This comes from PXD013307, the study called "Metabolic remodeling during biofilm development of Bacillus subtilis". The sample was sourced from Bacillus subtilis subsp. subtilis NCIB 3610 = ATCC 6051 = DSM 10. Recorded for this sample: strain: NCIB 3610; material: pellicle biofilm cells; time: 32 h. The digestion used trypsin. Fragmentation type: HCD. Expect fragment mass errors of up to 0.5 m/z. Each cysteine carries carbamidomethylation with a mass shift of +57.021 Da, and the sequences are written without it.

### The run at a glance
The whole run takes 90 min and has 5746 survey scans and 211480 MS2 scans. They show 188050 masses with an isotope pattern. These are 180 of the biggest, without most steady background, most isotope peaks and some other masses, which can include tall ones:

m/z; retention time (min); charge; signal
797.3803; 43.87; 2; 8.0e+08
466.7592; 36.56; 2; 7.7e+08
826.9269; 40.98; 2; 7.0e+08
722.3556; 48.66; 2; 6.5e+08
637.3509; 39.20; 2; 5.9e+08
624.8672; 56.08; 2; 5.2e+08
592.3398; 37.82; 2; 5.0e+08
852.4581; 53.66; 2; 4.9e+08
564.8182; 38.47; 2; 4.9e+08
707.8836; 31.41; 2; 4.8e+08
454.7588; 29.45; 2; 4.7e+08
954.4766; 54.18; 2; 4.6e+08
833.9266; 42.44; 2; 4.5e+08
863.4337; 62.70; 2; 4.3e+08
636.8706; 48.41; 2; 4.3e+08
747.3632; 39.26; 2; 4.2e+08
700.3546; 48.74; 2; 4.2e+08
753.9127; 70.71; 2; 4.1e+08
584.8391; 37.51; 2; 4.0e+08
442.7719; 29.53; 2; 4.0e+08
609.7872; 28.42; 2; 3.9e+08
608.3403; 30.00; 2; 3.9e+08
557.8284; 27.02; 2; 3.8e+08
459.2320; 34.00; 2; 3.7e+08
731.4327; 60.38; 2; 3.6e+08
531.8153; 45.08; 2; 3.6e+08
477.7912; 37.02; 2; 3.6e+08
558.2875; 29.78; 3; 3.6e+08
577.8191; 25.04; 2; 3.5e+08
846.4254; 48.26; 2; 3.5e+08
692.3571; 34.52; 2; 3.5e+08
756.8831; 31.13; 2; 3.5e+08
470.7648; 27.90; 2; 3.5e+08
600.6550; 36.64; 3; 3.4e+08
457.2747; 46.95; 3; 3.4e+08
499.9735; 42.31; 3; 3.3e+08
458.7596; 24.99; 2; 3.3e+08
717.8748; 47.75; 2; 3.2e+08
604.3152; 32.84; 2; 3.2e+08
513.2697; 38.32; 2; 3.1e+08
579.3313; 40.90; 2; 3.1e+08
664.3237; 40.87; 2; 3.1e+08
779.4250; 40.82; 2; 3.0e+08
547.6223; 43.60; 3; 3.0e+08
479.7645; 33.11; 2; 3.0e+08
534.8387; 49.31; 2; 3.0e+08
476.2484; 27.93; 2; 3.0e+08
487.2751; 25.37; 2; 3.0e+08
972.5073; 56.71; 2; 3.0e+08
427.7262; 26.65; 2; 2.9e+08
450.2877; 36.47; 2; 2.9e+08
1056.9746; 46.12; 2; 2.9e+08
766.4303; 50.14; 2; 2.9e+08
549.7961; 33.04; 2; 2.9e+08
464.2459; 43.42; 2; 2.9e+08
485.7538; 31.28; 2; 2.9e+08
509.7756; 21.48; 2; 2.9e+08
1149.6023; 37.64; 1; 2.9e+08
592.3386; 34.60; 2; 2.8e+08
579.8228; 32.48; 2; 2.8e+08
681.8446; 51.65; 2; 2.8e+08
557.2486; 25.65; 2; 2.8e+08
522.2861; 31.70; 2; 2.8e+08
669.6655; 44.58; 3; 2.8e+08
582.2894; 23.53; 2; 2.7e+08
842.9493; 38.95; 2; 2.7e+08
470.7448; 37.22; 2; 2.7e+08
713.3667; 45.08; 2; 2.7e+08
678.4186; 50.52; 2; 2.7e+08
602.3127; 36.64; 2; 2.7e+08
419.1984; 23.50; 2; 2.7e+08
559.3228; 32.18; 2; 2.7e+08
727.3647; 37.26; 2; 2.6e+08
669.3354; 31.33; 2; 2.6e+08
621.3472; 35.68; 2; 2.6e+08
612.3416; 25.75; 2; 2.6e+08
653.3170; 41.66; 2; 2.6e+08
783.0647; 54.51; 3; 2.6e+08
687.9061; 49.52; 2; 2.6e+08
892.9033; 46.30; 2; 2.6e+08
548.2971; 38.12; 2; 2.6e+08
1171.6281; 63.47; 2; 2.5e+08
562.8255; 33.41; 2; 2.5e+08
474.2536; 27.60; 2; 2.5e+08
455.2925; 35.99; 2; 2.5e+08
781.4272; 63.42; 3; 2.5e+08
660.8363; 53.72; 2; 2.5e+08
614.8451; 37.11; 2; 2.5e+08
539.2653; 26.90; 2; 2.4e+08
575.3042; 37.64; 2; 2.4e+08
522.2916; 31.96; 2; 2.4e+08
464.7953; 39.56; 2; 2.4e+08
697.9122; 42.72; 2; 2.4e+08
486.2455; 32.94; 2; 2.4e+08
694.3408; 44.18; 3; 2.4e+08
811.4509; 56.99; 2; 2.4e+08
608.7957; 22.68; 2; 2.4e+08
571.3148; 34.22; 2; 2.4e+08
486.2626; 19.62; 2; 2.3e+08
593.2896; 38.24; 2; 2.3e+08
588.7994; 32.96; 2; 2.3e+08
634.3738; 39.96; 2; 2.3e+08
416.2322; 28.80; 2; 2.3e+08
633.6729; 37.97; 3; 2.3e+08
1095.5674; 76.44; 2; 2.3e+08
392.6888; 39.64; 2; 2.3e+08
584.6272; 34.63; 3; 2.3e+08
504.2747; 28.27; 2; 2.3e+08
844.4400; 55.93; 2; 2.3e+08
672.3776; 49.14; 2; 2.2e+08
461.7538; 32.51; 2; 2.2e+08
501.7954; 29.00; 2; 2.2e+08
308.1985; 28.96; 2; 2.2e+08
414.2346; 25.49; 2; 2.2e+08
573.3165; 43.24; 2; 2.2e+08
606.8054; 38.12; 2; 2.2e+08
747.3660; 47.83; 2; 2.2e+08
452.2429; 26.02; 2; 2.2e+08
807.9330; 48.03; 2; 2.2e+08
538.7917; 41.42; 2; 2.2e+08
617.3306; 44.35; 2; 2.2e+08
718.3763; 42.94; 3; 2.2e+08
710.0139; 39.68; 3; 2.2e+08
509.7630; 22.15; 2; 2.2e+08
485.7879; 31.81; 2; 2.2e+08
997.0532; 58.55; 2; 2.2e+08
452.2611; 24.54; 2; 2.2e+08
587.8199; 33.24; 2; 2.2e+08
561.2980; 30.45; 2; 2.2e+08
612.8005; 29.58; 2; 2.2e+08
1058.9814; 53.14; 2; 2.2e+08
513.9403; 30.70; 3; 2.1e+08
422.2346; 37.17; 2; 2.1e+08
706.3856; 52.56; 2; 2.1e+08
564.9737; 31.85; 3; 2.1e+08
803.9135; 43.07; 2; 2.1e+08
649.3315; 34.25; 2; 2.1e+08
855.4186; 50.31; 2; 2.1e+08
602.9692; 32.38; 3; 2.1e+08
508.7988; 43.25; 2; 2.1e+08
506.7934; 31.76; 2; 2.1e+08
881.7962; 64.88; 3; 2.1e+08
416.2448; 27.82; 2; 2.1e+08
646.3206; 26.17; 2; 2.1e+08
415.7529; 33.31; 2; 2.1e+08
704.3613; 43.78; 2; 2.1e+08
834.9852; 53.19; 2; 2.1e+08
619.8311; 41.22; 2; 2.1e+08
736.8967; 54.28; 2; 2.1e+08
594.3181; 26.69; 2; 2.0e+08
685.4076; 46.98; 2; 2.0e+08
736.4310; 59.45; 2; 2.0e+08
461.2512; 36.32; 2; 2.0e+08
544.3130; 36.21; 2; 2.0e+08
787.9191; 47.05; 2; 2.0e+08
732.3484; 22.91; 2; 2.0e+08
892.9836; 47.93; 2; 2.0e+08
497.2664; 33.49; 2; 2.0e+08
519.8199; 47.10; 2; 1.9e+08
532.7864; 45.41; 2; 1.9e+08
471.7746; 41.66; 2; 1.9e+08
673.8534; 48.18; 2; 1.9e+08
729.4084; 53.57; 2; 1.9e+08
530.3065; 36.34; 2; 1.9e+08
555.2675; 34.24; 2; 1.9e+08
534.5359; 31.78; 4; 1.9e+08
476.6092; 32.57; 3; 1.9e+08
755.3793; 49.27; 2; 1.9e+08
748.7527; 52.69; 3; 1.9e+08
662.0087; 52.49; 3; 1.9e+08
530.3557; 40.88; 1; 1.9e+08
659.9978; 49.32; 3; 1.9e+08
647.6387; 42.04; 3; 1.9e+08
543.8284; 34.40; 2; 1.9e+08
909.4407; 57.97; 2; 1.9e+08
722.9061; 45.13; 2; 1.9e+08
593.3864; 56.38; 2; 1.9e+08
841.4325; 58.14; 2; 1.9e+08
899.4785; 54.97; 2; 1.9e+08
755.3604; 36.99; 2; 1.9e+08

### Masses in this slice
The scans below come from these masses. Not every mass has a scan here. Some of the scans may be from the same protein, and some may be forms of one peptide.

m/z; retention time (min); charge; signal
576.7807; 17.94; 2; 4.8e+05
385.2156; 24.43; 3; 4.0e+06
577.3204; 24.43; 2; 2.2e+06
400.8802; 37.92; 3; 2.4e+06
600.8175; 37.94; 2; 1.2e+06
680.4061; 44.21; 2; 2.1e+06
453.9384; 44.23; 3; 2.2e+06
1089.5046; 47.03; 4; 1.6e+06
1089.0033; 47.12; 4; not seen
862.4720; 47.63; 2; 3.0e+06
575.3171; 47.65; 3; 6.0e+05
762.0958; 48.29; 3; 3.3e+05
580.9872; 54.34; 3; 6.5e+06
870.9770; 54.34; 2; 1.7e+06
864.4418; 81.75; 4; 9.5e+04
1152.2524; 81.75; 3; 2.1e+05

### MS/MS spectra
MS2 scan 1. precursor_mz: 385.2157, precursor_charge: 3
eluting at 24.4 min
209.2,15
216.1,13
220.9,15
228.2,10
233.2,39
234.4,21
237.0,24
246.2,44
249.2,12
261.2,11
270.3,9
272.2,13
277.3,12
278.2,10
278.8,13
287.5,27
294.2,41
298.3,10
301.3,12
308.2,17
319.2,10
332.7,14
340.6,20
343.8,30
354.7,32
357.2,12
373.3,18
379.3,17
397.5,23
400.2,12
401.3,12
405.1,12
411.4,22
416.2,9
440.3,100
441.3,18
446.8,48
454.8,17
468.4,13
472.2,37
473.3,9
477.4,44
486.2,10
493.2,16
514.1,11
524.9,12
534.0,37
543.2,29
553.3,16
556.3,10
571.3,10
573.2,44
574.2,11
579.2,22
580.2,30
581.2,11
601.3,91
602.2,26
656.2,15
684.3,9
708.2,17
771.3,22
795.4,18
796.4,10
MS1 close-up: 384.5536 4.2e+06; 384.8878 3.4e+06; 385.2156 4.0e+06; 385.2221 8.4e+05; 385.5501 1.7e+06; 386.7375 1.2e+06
Assignments: 246.2 [y2 +VK], 440.3 [y4 +GH], 553.3 [y5 +L], 277.3 [y5^2], 477.4 [y8^2 +RDE], 534.0 [y9^2 +L], 357.2 [b3 +SLR], 472.2 [b4 +D], 601.3 [b5 +E], 301.3 [b5^2], 454.8 [b8^2 +LGH], 228.2 [y2-18 or y6^3], 441.3 [y4 M+1], 473.3 [b4 M+1], 602.2 [b5 M+1]
Assignment: SLRDELGHVK
Posterior probability: 99%
Also possible: none found

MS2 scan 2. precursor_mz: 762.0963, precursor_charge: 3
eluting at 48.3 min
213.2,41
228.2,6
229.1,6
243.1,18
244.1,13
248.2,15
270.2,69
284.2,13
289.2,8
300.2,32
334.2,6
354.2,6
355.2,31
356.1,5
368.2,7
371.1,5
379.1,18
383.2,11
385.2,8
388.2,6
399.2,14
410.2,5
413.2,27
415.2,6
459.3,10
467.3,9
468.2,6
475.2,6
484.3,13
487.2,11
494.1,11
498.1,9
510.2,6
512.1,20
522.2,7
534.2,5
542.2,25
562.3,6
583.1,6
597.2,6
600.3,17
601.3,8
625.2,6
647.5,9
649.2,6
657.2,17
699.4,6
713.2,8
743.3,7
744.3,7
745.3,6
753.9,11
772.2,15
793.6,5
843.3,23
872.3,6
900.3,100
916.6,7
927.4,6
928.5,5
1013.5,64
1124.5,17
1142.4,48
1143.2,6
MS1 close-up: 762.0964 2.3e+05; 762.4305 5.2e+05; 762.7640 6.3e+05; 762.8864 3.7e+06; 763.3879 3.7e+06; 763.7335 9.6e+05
Assignments: 289.2 [y2 +NR], 388.2 [y3 +V], 487.2 [y4 +V], 600.3 [y5 +I], 699.4 [y6 +V], 927.4 [y8 +NN], 334.2 [b3 +VAY], 793.6 [b15^2], 843.3 [b16^2 +V], 371.1 [y3-17], 415.2 [b4-18], 601.3 [y5 M+1]
Assignment: VAYVKPAADLTDLNNVIVVNR
Posterior probability: 90%
Also possible: none found

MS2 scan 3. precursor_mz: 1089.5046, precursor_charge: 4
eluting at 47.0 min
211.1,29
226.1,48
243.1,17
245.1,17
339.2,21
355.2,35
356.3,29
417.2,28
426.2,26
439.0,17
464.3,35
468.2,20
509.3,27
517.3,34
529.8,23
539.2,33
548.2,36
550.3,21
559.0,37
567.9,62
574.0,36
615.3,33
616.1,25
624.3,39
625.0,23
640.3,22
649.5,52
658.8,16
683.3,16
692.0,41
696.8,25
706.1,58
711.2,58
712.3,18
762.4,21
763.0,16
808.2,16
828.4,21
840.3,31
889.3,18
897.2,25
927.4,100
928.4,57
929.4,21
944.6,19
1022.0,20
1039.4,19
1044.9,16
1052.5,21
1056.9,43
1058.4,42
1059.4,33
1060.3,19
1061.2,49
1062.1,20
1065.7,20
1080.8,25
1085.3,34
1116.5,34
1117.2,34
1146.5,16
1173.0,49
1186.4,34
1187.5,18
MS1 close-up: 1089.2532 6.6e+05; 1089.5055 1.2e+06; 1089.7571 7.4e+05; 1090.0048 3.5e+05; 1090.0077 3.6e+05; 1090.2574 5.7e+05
Assignments: 417.2 [y3 +NKR], 548.2 [y4 +M], 711.2 [y5 +Y], 840.3 [y6 +E], 927.4 [y7 +S], 464.3 [y7^2], 1058.4 [y8 +M], 529.8 [y8^2], 1186.4 [y9 +Q], 1022.0 [y16^2], 1065.7 [y17^2 +S], 1116.5 [y18^2 +T], 1173.0 [y19^2 +L], 211.1 [b2 +LP], 339.2 [b3 +Q], 468.2 [b4 +E], 539.2 [b5 +A], 889.3 [b8 +VNH], 509.3 [b9^2 +Q], 1146.5 [b10 +E], 624.3 [b11^2 +T], 762.4 [b13^2 +YL], 897.2 [b23^3 or y14^2], 712.3 [y5 M+1], 928.4 [y7 M+1], 1059.4 [y8 M+1], 1187.5 [y9 M+1]
Assignment: LPQEAVNHQETYLNQDELTSHIQAYDEQMSEYMNKR isolated at M+2
Posterior probability: 75%
Also possible: LPQEAVNHQETYLNQDELTSHIQAYDEQ[+0.9840]MSEYMNKR isolated at M+1 (prob. 20%)

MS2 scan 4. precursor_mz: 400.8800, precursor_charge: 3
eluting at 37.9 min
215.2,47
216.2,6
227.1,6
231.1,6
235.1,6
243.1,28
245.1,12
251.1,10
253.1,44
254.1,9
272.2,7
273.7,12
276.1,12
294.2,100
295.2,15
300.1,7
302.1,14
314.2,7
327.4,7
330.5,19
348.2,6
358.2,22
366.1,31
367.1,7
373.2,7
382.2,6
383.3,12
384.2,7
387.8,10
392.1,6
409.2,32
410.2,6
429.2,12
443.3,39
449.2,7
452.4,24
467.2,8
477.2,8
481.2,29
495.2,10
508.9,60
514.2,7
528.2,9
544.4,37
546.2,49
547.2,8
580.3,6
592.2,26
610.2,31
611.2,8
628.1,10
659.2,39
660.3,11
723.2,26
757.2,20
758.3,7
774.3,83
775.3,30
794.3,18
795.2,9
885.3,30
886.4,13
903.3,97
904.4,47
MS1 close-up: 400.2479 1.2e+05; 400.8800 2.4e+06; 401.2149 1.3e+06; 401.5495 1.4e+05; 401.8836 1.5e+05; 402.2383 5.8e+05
Assignments: 294.2 [y2 +FK], 409.2 [y3 +D], 546.2 [y4 +H], 273.7 [y4^2], 659.2 [y5 +L], 330.5 [y5^2], 774.3 [y6 +D], 903.3 [y7 +E], 452.4 [y7^2], 508.9 [y8^2 +L], 544.4 [y9^2 +A], 276.1 [y2-18], 392.1 [y3-17], 387.8 [y6^2 or b7-18^2], 528.2 [y4-18 or b9^2], 410.2 [y3 M+1], 547.2 [y4 M+1], 660.3 [y5 M+1], 775.3 [y6 M+1], 904.4 [y7 M+1]
Assignment: IALEDLHDFK
Posterior probability: 99%
Also possible: none found

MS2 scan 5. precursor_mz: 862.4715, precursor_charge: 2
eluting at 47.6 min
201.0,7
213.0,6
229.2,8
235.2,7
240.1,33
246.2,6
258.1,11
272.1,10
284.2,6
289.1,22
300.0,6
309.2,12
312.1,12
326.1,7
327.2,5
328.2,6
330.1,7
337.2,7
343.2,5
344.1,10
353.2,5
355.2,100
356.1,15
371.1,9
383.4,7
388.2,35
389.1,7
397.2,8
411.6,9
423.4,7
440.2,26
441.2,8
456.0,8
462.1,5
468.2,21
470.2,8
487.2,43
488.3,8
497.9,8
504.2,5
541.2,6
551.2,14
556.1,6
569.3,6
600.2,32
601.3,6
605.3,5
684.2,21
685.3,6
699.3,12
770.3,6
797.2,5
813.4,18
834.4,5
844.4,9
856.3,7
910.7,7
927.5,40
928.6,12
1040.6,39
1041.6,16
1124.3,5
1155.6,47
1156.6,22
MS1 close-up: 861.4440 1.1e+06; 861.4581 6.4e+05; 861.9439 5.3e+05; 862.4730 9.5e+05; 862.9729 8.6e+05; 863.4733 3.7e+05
Relative to scan 2, this peptide measures about 560.34 Da lighter. The peaks in common include that scan's y2, y3, y4, y5, y6 and y8.
Assignments: 289.1 [y2 +NR], 388.2 [y3 +V], 487.2 [y4 +V], 600.2 [y5 +I], 699.3 [y6 +V], 813.4 [y7 +N], 927.5 [y8 +N], 1040.6 [y9 +L], 1155.6 [y10 +D], 240.1 [b3 +PAA], 355.2 [b4 +D], 468.2 [b5 +L], 569.3 [b6 +T], 684.2 [b7 +D], 797.2 [b8 +L], 272.1 [y2-17], 371.1 [y3-17], 470.2 [y4-17], 337.2 [b4-18], 551.2 [b6-18], 440.2 [a5], 541.2 [a6], 356.1 [b4 M+1], 389.1 [y3 M+1], 488.3 [y4 M+1], 601.3 [y5 M+1], 928.6 [y8 M+1], 1041.6 [y9 M+1], 1156.6 [y10 M+1]
Assignment: PAADLTDLNNVIVVNR
Posterior probability: 99%
Also possible: none found

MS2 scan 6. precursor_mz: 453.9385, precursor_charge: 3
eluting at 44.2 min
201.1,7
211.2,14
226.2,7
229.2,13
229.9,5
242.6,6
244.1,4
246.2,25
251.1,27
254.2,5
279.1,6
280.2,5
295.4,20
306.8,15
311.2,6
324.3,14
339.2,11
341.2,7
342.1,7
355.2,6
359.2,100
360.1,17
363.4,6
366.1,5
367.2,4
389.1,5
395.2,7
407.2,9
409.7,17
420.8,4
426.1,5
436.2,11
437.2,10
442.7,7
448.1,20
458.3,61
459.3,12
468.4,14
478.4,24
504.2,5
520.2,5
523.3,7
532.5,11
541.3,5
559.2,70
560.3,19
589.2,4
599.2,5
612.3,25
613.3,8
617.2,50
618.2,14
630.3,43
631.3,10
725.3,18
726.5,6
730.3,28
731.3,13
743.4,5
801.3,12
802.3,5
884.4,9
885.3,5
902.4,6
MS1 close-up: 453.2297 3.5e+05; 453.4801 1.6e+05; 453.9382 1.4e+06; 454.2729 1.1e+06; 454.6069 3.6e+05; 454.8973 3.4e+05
Assignments: 246.2 [y2 +AR], 359.2 [y3 +I], 458.3 [y4 +V], 559.2 [y5 +T], 630.3 [y6 +A], 743.4 [y7 +L], 279.1 [b2 +DY], 407.2 [b3 +K], 504.2 [b4 +P], 617.2 [b5 +I], 730.3 [b6 +L], 801.3 [b7 +A], 902.4 [b8 +T], 341.2 [y3-18], 342.1 [y3-17], 612.3 [y6-18], 725.3 [y7-18], 468.4 [y9-18^2], 389.1 [b3-18], 599.2 [b5-18], 884.4 [b8-18], 589.2 [a5], 448.1 [precursor-18^3], 360.1 [y3 M+1], 459.3 [y4 M+1], 560.3 [y5 M+1], 618.2 [b5 M+1], 631.3 [y6 M+1], 726.5 [y7-18 M+1], 731.3 [b6 M+1], 802.3 [b7 M+1]
Assignment: DYKPILATVIAR
Posterior probability: 99%
Also possible: none found

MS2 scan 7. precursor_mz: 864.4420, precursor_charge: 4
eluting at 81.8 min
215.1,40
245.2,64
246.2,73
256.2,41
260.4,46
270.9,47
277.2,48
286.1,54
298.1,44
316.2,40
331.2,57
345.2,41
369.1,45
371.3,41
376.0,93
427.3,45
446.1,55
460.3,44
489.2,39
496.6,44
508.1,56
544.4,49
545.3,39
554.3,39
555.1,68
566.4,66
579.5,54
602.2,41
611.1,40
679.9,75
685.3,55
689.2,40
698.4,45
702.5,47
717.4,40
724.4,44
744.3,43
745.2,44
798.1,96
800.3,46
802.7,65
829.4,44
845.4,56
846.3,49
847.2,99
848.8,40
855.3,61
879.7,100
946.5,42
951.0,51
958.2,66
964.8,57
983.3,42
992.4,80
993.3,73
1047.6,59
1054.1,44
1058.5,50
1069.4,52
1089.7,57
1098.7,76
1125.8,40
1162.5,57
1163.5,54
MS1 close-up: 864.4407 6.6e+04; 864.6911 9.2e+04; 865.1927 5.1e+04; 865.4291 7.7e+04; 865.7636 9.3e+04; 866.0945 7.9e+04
Assignments: 489.2 [y4], 602.2 [y5 +I], 845.4 [y7 +EN], 992.4 [y8 +F], 1162.5 [y10 +GI], 964.8 [b18^2]
Assignment: VIGDTTGVFQNIFHTPAEFFAGIFENINDLK
Posterior probability: 90%
Also possible: none found

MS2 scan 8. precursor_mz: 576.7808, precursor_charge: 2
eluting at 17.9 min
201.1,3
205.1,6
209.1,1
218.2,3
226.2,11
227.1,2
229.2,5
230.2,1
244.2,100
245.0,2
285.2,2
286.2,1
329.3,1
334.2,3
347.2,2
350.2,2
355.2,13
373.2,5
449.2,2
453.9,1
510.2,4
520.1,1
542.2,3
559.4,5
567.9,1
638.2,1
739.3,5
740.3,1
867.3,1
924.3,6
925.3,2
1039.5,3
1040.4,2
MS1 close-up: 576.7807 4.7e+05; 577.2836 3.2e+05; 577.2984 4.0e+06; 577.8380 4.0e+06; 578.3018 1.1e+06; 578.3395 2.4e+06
Assignments: 218.2 [y2 +AK], 347.2 [y3 +E], 510.2 [y4 +Y], 739.3 [y6 +TQ], 924.3 [y8 +GQ], 1039.5 [y9 +D], 229.2 [b2 +LD], 740.3 [y6 M+1], 925.3 [y8 M+1], 1040.4 [y9 M+1]
Assignment: LDGQTQYEAK
Posterior probability: 90%
Also possible: none found

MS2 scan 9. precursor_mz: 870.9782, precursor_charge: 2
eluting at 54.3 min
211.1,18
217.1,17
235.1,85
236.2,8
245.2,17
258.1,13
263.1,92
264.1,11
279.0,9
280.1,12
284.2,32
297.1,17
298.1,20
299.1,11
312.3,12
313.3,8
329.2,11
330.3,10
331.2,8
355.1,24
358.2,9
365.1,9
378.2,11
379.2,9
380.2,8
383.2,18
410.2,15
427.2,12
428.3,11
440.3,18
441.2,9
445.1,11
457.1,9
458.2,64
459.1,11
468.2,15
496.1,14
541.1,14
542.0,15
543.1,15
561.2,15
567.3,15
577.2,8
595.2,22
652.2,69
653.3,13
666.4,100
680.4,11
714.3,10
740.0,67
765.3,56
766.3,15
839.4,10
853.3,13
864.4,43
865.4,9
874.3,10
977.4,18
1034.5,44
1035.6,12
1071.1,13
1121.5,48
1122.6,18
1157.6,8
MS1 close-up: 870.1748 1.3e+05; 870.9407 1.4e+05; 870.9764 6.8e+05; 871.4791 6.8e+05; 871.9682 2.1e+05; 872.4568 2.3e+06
Assignments: 458.2 [y4], 595.2 [y5 +H], 652.2 [y6 +G], 765.3 [y7 +I], 864.4 [y8 +V], 977.4 [y9 +L], 1034.5 [y10 +G], 1121.5 [y11 +S], 561.2 [y11^2], 666.4 [y13^2 +PL], 740.0 [y14^2 +F], 263.1 [b2 +YV], 410.2 [b3 +F], 577.2 [y5-18], 235.1 [a2], 459.1 [y4 M+1], 653.3 [y6 M+1], 766.3 [y7 M+1], 865.4 [y8 M+1], 1035.6 [y10 M+1], 1122.6 [y11 M+1]
Assignment: YVFPLSGLVIGHPADR
Posterior probability: 99%
Also possible: none found

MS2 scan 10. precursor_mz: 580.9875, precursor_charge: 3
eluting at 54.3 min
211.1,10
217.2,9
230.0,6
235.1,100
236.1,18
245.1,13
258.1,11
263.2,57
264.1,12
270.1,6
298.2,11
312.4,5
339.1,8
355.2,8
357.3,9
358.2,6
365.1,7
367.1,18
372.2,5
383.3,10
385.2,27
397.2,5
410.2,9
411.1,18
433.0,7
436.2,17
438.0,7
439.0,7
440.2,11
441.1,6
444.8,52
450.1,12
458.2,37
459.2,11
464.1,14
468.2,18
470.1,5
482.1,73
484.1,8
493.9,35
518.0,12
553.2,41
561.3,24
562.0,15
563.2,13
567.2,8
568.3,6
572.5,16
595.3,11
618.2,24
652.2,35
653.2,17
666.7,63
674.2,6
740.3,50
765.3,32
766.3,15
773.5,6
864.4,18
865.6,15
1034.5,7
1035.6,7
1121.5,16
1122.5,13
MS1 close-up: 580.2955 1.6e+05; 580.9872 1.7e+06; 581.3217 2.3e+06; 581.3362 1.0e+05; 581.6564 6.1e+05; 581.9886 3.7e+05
Same neutral mass as scan 9, at another charge and at about the same time. Recurring here: scan 9's y6, y7, y8, y10, y11, y11^2, y13^2 and y14^2.
Assignments: 458.2 [y4], 595.3 [y5 +H], 298.2 [y5^2], 652.2 [y6 +G], 765.3 [y7 +I], 383.3 [y7^2], 864.4 [y8 +V], 433.0 [y8^2], 1034.5 [y10 +GL], 518.0 [y10^2], 1121.5 [y11 +S], 561.3 [y11^2], 618.2 [y12^2 +L], 666.7 [y13^2 +P], 444.8 [y13^3], 740.3 [y14^2 +F], 493.9 [y14^3], 263.2 [b2 +YV], 410.2 [b3 +F], 440.2 [y4-18], 235.1 [a2], 459.2 [y4 M+1], 653.2 [y6 M+1], 766.3 [y7 M+1], 1122.5 [y11 M+1]
Assignment: YVFPLSGLVIGHPADR
Posterior probability: 99%
Also possible: none found

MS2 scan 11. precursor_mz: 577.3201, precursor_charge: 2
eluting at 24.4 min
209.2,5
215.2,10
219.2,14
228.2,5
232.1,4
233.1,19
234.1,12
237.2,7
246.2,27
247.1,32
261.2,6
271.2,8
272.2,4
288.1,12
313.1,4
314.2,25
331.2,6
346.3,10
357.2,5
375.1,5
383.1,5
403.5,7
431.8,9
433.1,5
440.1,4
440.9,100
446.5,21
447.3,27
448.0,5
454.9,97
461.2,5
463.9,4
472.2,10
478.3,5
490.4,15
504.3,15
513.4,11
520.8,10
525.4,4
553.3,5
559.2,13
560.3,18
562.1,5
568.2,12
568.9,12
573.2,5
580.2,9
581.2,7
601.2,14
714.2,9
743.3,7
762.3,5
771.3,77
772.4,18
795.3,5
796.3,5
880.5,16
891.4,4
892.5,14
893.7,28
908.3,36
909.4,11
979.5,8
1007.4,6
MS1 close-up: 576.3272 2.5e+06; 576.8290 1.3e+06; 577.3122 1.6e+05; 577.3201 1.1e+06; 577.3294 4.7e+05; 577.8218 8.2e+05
Same neutral mass as scan 1, at another charge and at about the same time. Recurring here: scan 1's b3, b4, b5, b8^2, y2, y4 and y5.
Assignments: 246.2 [y2 +VK], 383.1 [y3 +H], 440.1 [y4 +G], 553.3 [y5 +L], 357.2 [b3 +SLR], 472.2 [b4 +D], 601.2 [b5 +E], 714.2 [b6 +L], 771.3 [b7 +G], 908.3 [b8 +H], 454.9 [b8^2], 1007.4 [b9 +V], 504.3 [b9^2], 228.2 [y2-18], 891.4 [b8-17], 573.2 [a5], 743.3 [a7], 979.5 [a9], 568.2 [precursor-18^2], 772.4 [b7 M+1], 909.4 [b8 M+1]
Assignment: SLRDELGHVK
Posterior probability: 99%
Also possible: none found

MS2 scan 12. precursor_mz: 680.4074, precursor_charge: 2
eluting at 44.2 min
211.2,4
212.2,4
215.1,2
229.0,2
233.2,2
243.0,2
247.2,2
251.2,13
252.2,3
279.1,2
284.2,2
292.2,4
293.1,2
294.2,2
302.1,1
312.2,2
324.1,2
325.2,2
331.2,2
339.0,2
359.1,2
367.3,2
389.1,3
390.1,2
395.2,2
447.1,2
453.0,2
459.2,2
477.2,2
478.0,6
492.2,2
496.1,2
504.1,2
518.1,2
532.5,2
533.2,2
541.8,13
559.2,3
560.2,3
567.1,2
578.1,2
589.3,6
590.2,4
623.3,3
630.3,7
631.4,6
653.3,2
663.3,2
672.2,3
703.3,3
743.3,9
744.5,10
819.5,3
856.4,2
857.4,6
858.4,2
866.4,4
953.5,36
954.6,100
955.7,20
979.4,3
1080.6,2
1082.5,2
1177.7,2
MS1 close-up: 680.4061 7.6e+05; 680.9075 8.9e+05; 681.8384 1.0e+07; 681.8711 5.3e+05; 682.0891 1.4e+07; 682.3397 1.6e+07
The same neutral mass as scan 6, in a different charge state and at about the same time. Shared peaks include that scan's y3, y5, y6 and y7.
Assignments: 359.1 [y3 +IAR], 559.2 [y5 +TV], 630.3 [y6 +A], 743.3 [y7 +L], 856.4 [y8 +I], 953.5 [y9 +P], 541.8 [y10^2 +K], 389.1 [b3-18], 251.2 [a2], 589.3 [a5]
Assignment: DYKPILATVIAR
Posterior probability: 99%
Also possible: none found

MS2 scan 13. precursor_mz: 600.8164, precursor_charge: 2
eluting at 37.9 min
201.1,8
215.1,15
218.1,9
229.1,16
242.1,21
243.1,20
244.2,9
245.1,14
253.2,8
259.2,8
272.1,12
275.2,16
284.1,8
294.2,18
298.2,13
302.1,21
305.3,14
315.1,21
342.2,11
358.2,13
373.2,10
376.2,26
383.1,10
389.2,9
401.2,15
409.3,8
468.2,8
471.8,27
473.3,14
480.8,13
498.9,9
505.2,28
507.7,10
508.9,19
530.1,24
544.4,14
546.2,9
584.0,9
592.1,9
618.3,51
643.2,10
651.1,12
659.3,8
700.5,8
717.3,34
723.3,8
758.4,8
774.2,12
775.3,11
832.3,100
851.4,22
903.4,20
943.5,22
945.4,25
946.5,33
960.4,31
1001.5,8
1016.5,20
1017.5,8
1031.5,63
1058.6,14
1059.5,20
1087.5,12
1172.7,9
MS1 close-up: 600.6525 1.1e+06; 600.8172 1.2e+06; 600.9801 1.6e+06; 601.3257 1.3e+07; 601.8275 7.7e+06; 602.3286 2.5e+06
Same neutral mass as scan 4, in a different charge state and at about the same time. Shared peaks include scan 4's y2, y4, y5, y6, y7, y8^2 and y9^2.
Assignments: 294.2 [y2 +FK], 546.2 [y4 +HD], 659.3 [y5 +L], 774.2 [y6 +D], 903.4 [y7 +E], 1016.5 [y8 +L], 508.9 [y8^2], 1087.5 [y9 +A], 544.4 [y9^2], 298.2 [b3 +IAL], 592.1 [precursor-18^2], 1017.5 [y8 M+1]
Assignment: IALEDLHDFK
Posterior probability: 90%
Also possible: none found

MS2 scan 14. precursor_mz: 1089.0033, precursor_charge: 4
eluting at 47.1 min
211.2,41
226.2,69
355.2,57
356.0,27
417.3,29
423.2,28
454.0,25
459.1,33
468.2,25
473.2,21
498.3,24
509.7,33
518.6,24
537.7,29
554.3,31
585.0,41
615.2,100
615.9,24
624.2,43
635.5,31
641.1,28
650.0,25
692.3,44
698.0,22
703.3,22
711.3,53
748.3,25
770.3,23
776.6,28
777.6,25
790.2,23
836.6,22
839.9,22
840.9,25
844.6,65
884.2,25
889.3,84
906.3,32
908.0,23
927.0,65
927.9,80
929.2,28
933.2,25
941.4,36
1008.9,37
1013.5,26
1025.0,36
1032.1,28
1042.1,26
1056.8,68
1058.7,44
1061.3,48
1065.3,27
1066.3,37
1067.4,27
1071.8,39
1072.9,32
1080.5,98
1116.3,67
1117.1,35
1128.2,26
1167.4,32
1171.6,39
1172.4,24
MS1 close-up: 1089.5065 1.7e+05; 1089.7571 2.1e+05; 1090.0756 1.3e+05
Assignments: 417.3 [y3 +NKR], 711.3 [y5 +YM], 1058.7 [y8 +MSE], 1116.3 [y18^2], 906.3 [y22^3], 211.2 [b2 +LP], 468.2 [b4 +QE], 889.3 [b8], 624.2 [b11^2 +QET], 1056.8 [b27^3]
Assignment: LPQEAVNHQETYLNQDELTSHIQAYDEQMSEYMNKR
Posterior probability: 99%
Also possible: none found

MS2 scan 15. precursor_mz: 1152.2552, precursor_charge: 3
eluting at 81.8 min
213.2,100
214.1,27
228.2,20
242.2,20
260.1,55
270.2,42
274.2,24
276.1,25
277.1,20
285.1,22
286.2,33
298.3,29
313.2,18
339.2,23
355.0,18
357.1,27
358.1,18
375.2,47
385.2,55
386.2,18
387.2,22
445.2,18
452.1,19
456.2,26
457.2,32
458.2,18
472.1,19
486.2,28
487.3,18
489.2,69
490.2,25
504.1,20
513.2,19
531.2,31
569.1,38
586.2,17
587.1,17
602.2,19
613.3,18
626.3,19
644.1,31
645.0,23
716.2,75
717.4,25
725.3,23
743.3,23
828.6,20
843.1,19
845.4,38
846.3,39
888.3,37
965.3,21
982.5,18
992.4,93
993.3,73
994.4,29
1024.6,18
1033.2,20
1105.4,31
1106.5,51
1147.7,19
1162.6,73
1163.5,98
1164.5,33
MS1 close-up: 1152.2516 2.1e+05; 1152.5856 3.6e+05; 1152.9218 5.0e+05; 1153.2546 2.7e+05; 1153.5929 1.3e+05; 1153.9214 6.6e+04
The same neutral mass as scan 7, in a different charge state and at about the same time. Shared peaks include that scan's y4, y5, y7, y8 and y10.
Assignments: 260.1 [y2 +LK], 375.2 [y3 +D], 489.2 [y4 +N], 602.2 [y5 +I], 716.2 [y6 +N], 845.4 [y7 +E], 992.4 [y8 +F], 1162.6 [y10 +GI], 213.2 [b2 +VI], 270.2 [b3 +G], 385.2 [b4 +D], 486.2 [b5 +T], 644.1 [b7 +TG], 743.3 [b8 +V], 626.3 [b7-18], 725.3 [b8-18], 242.2 [a3 or y2-18], 357.1 [y3-18 or a4], 1105.4 [y19^2 or y9], 386.2 [b4 M+1], 490.2 [y4 M+1], 717.4 [y6 M+1], 993.3 [y8 M+1]
Assignment: VIGDTTGVFQNIFHTPAEFFAGIFENINDLK
Posterior probability: 99%
Also possible: none found

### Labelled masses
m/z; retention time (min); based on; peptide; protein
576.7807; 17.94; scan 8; LDGQTQYEAK; mreC
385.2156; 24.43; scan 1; SLRDELGHVK; mreC
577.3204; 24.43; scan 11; SLRDELGHVK; mreC
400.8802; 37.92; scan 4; IALEDLHDFK; nfrA2
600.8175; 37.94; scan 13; IALEDLHDFK; nfrA2
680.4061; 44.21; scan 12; DYKPILATVIAR; mreC
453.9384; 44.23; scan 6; DYKPILATVIAR; mreC
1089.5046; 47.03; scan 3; LPQEAVNHQETYLNQDELTSHIQAYDEQMSEYMNKR isolated at M+2 (uncertain); nfrA2
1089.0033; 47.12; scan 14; LPQEAVNHQETYLNQDELTSHIQAYDEQMSEYMNKR; nfrA2
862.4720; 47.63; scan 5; PAADLTDLNNVIVVNR; mreC
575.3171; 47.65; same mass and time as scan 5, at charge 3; PAADLTDLNNVIVVNR; mreC
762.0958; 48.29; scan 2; VAYVKPAADLTDLNNVIVVNR; mreC
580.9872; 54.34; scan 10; YVFPLSGLVIGHPADR; nfrA2
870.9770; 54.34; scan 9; YVFPLSGLVIGHPADR; nfrA2
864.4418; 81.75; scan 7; VIGDTTGVFQNIFHTPAEFFAGIFENINDLK; mreC
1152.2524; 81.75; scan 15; VIGDTTGVFQNIFHTPAEFFAGIFENINDLK; mreC

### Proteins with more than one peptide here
- Scans 1, 2, 5, 6, 7, 8, 11, 12 and 15: 6 peptides of Cell shape-determining protein MreC (mreC, Q01466). These scans cover residues 36-66, 79-88, 98-107, 111-122 and 258-278 of its 290 residues.
- Scans 3, 4, 9, 10, 13 and 14: 3 peptides of FMN reductase [NAD(P)H] (nfrA2, P94424). These scans cover residues 88-97, 154-169 and 176-211 of its 249 residues.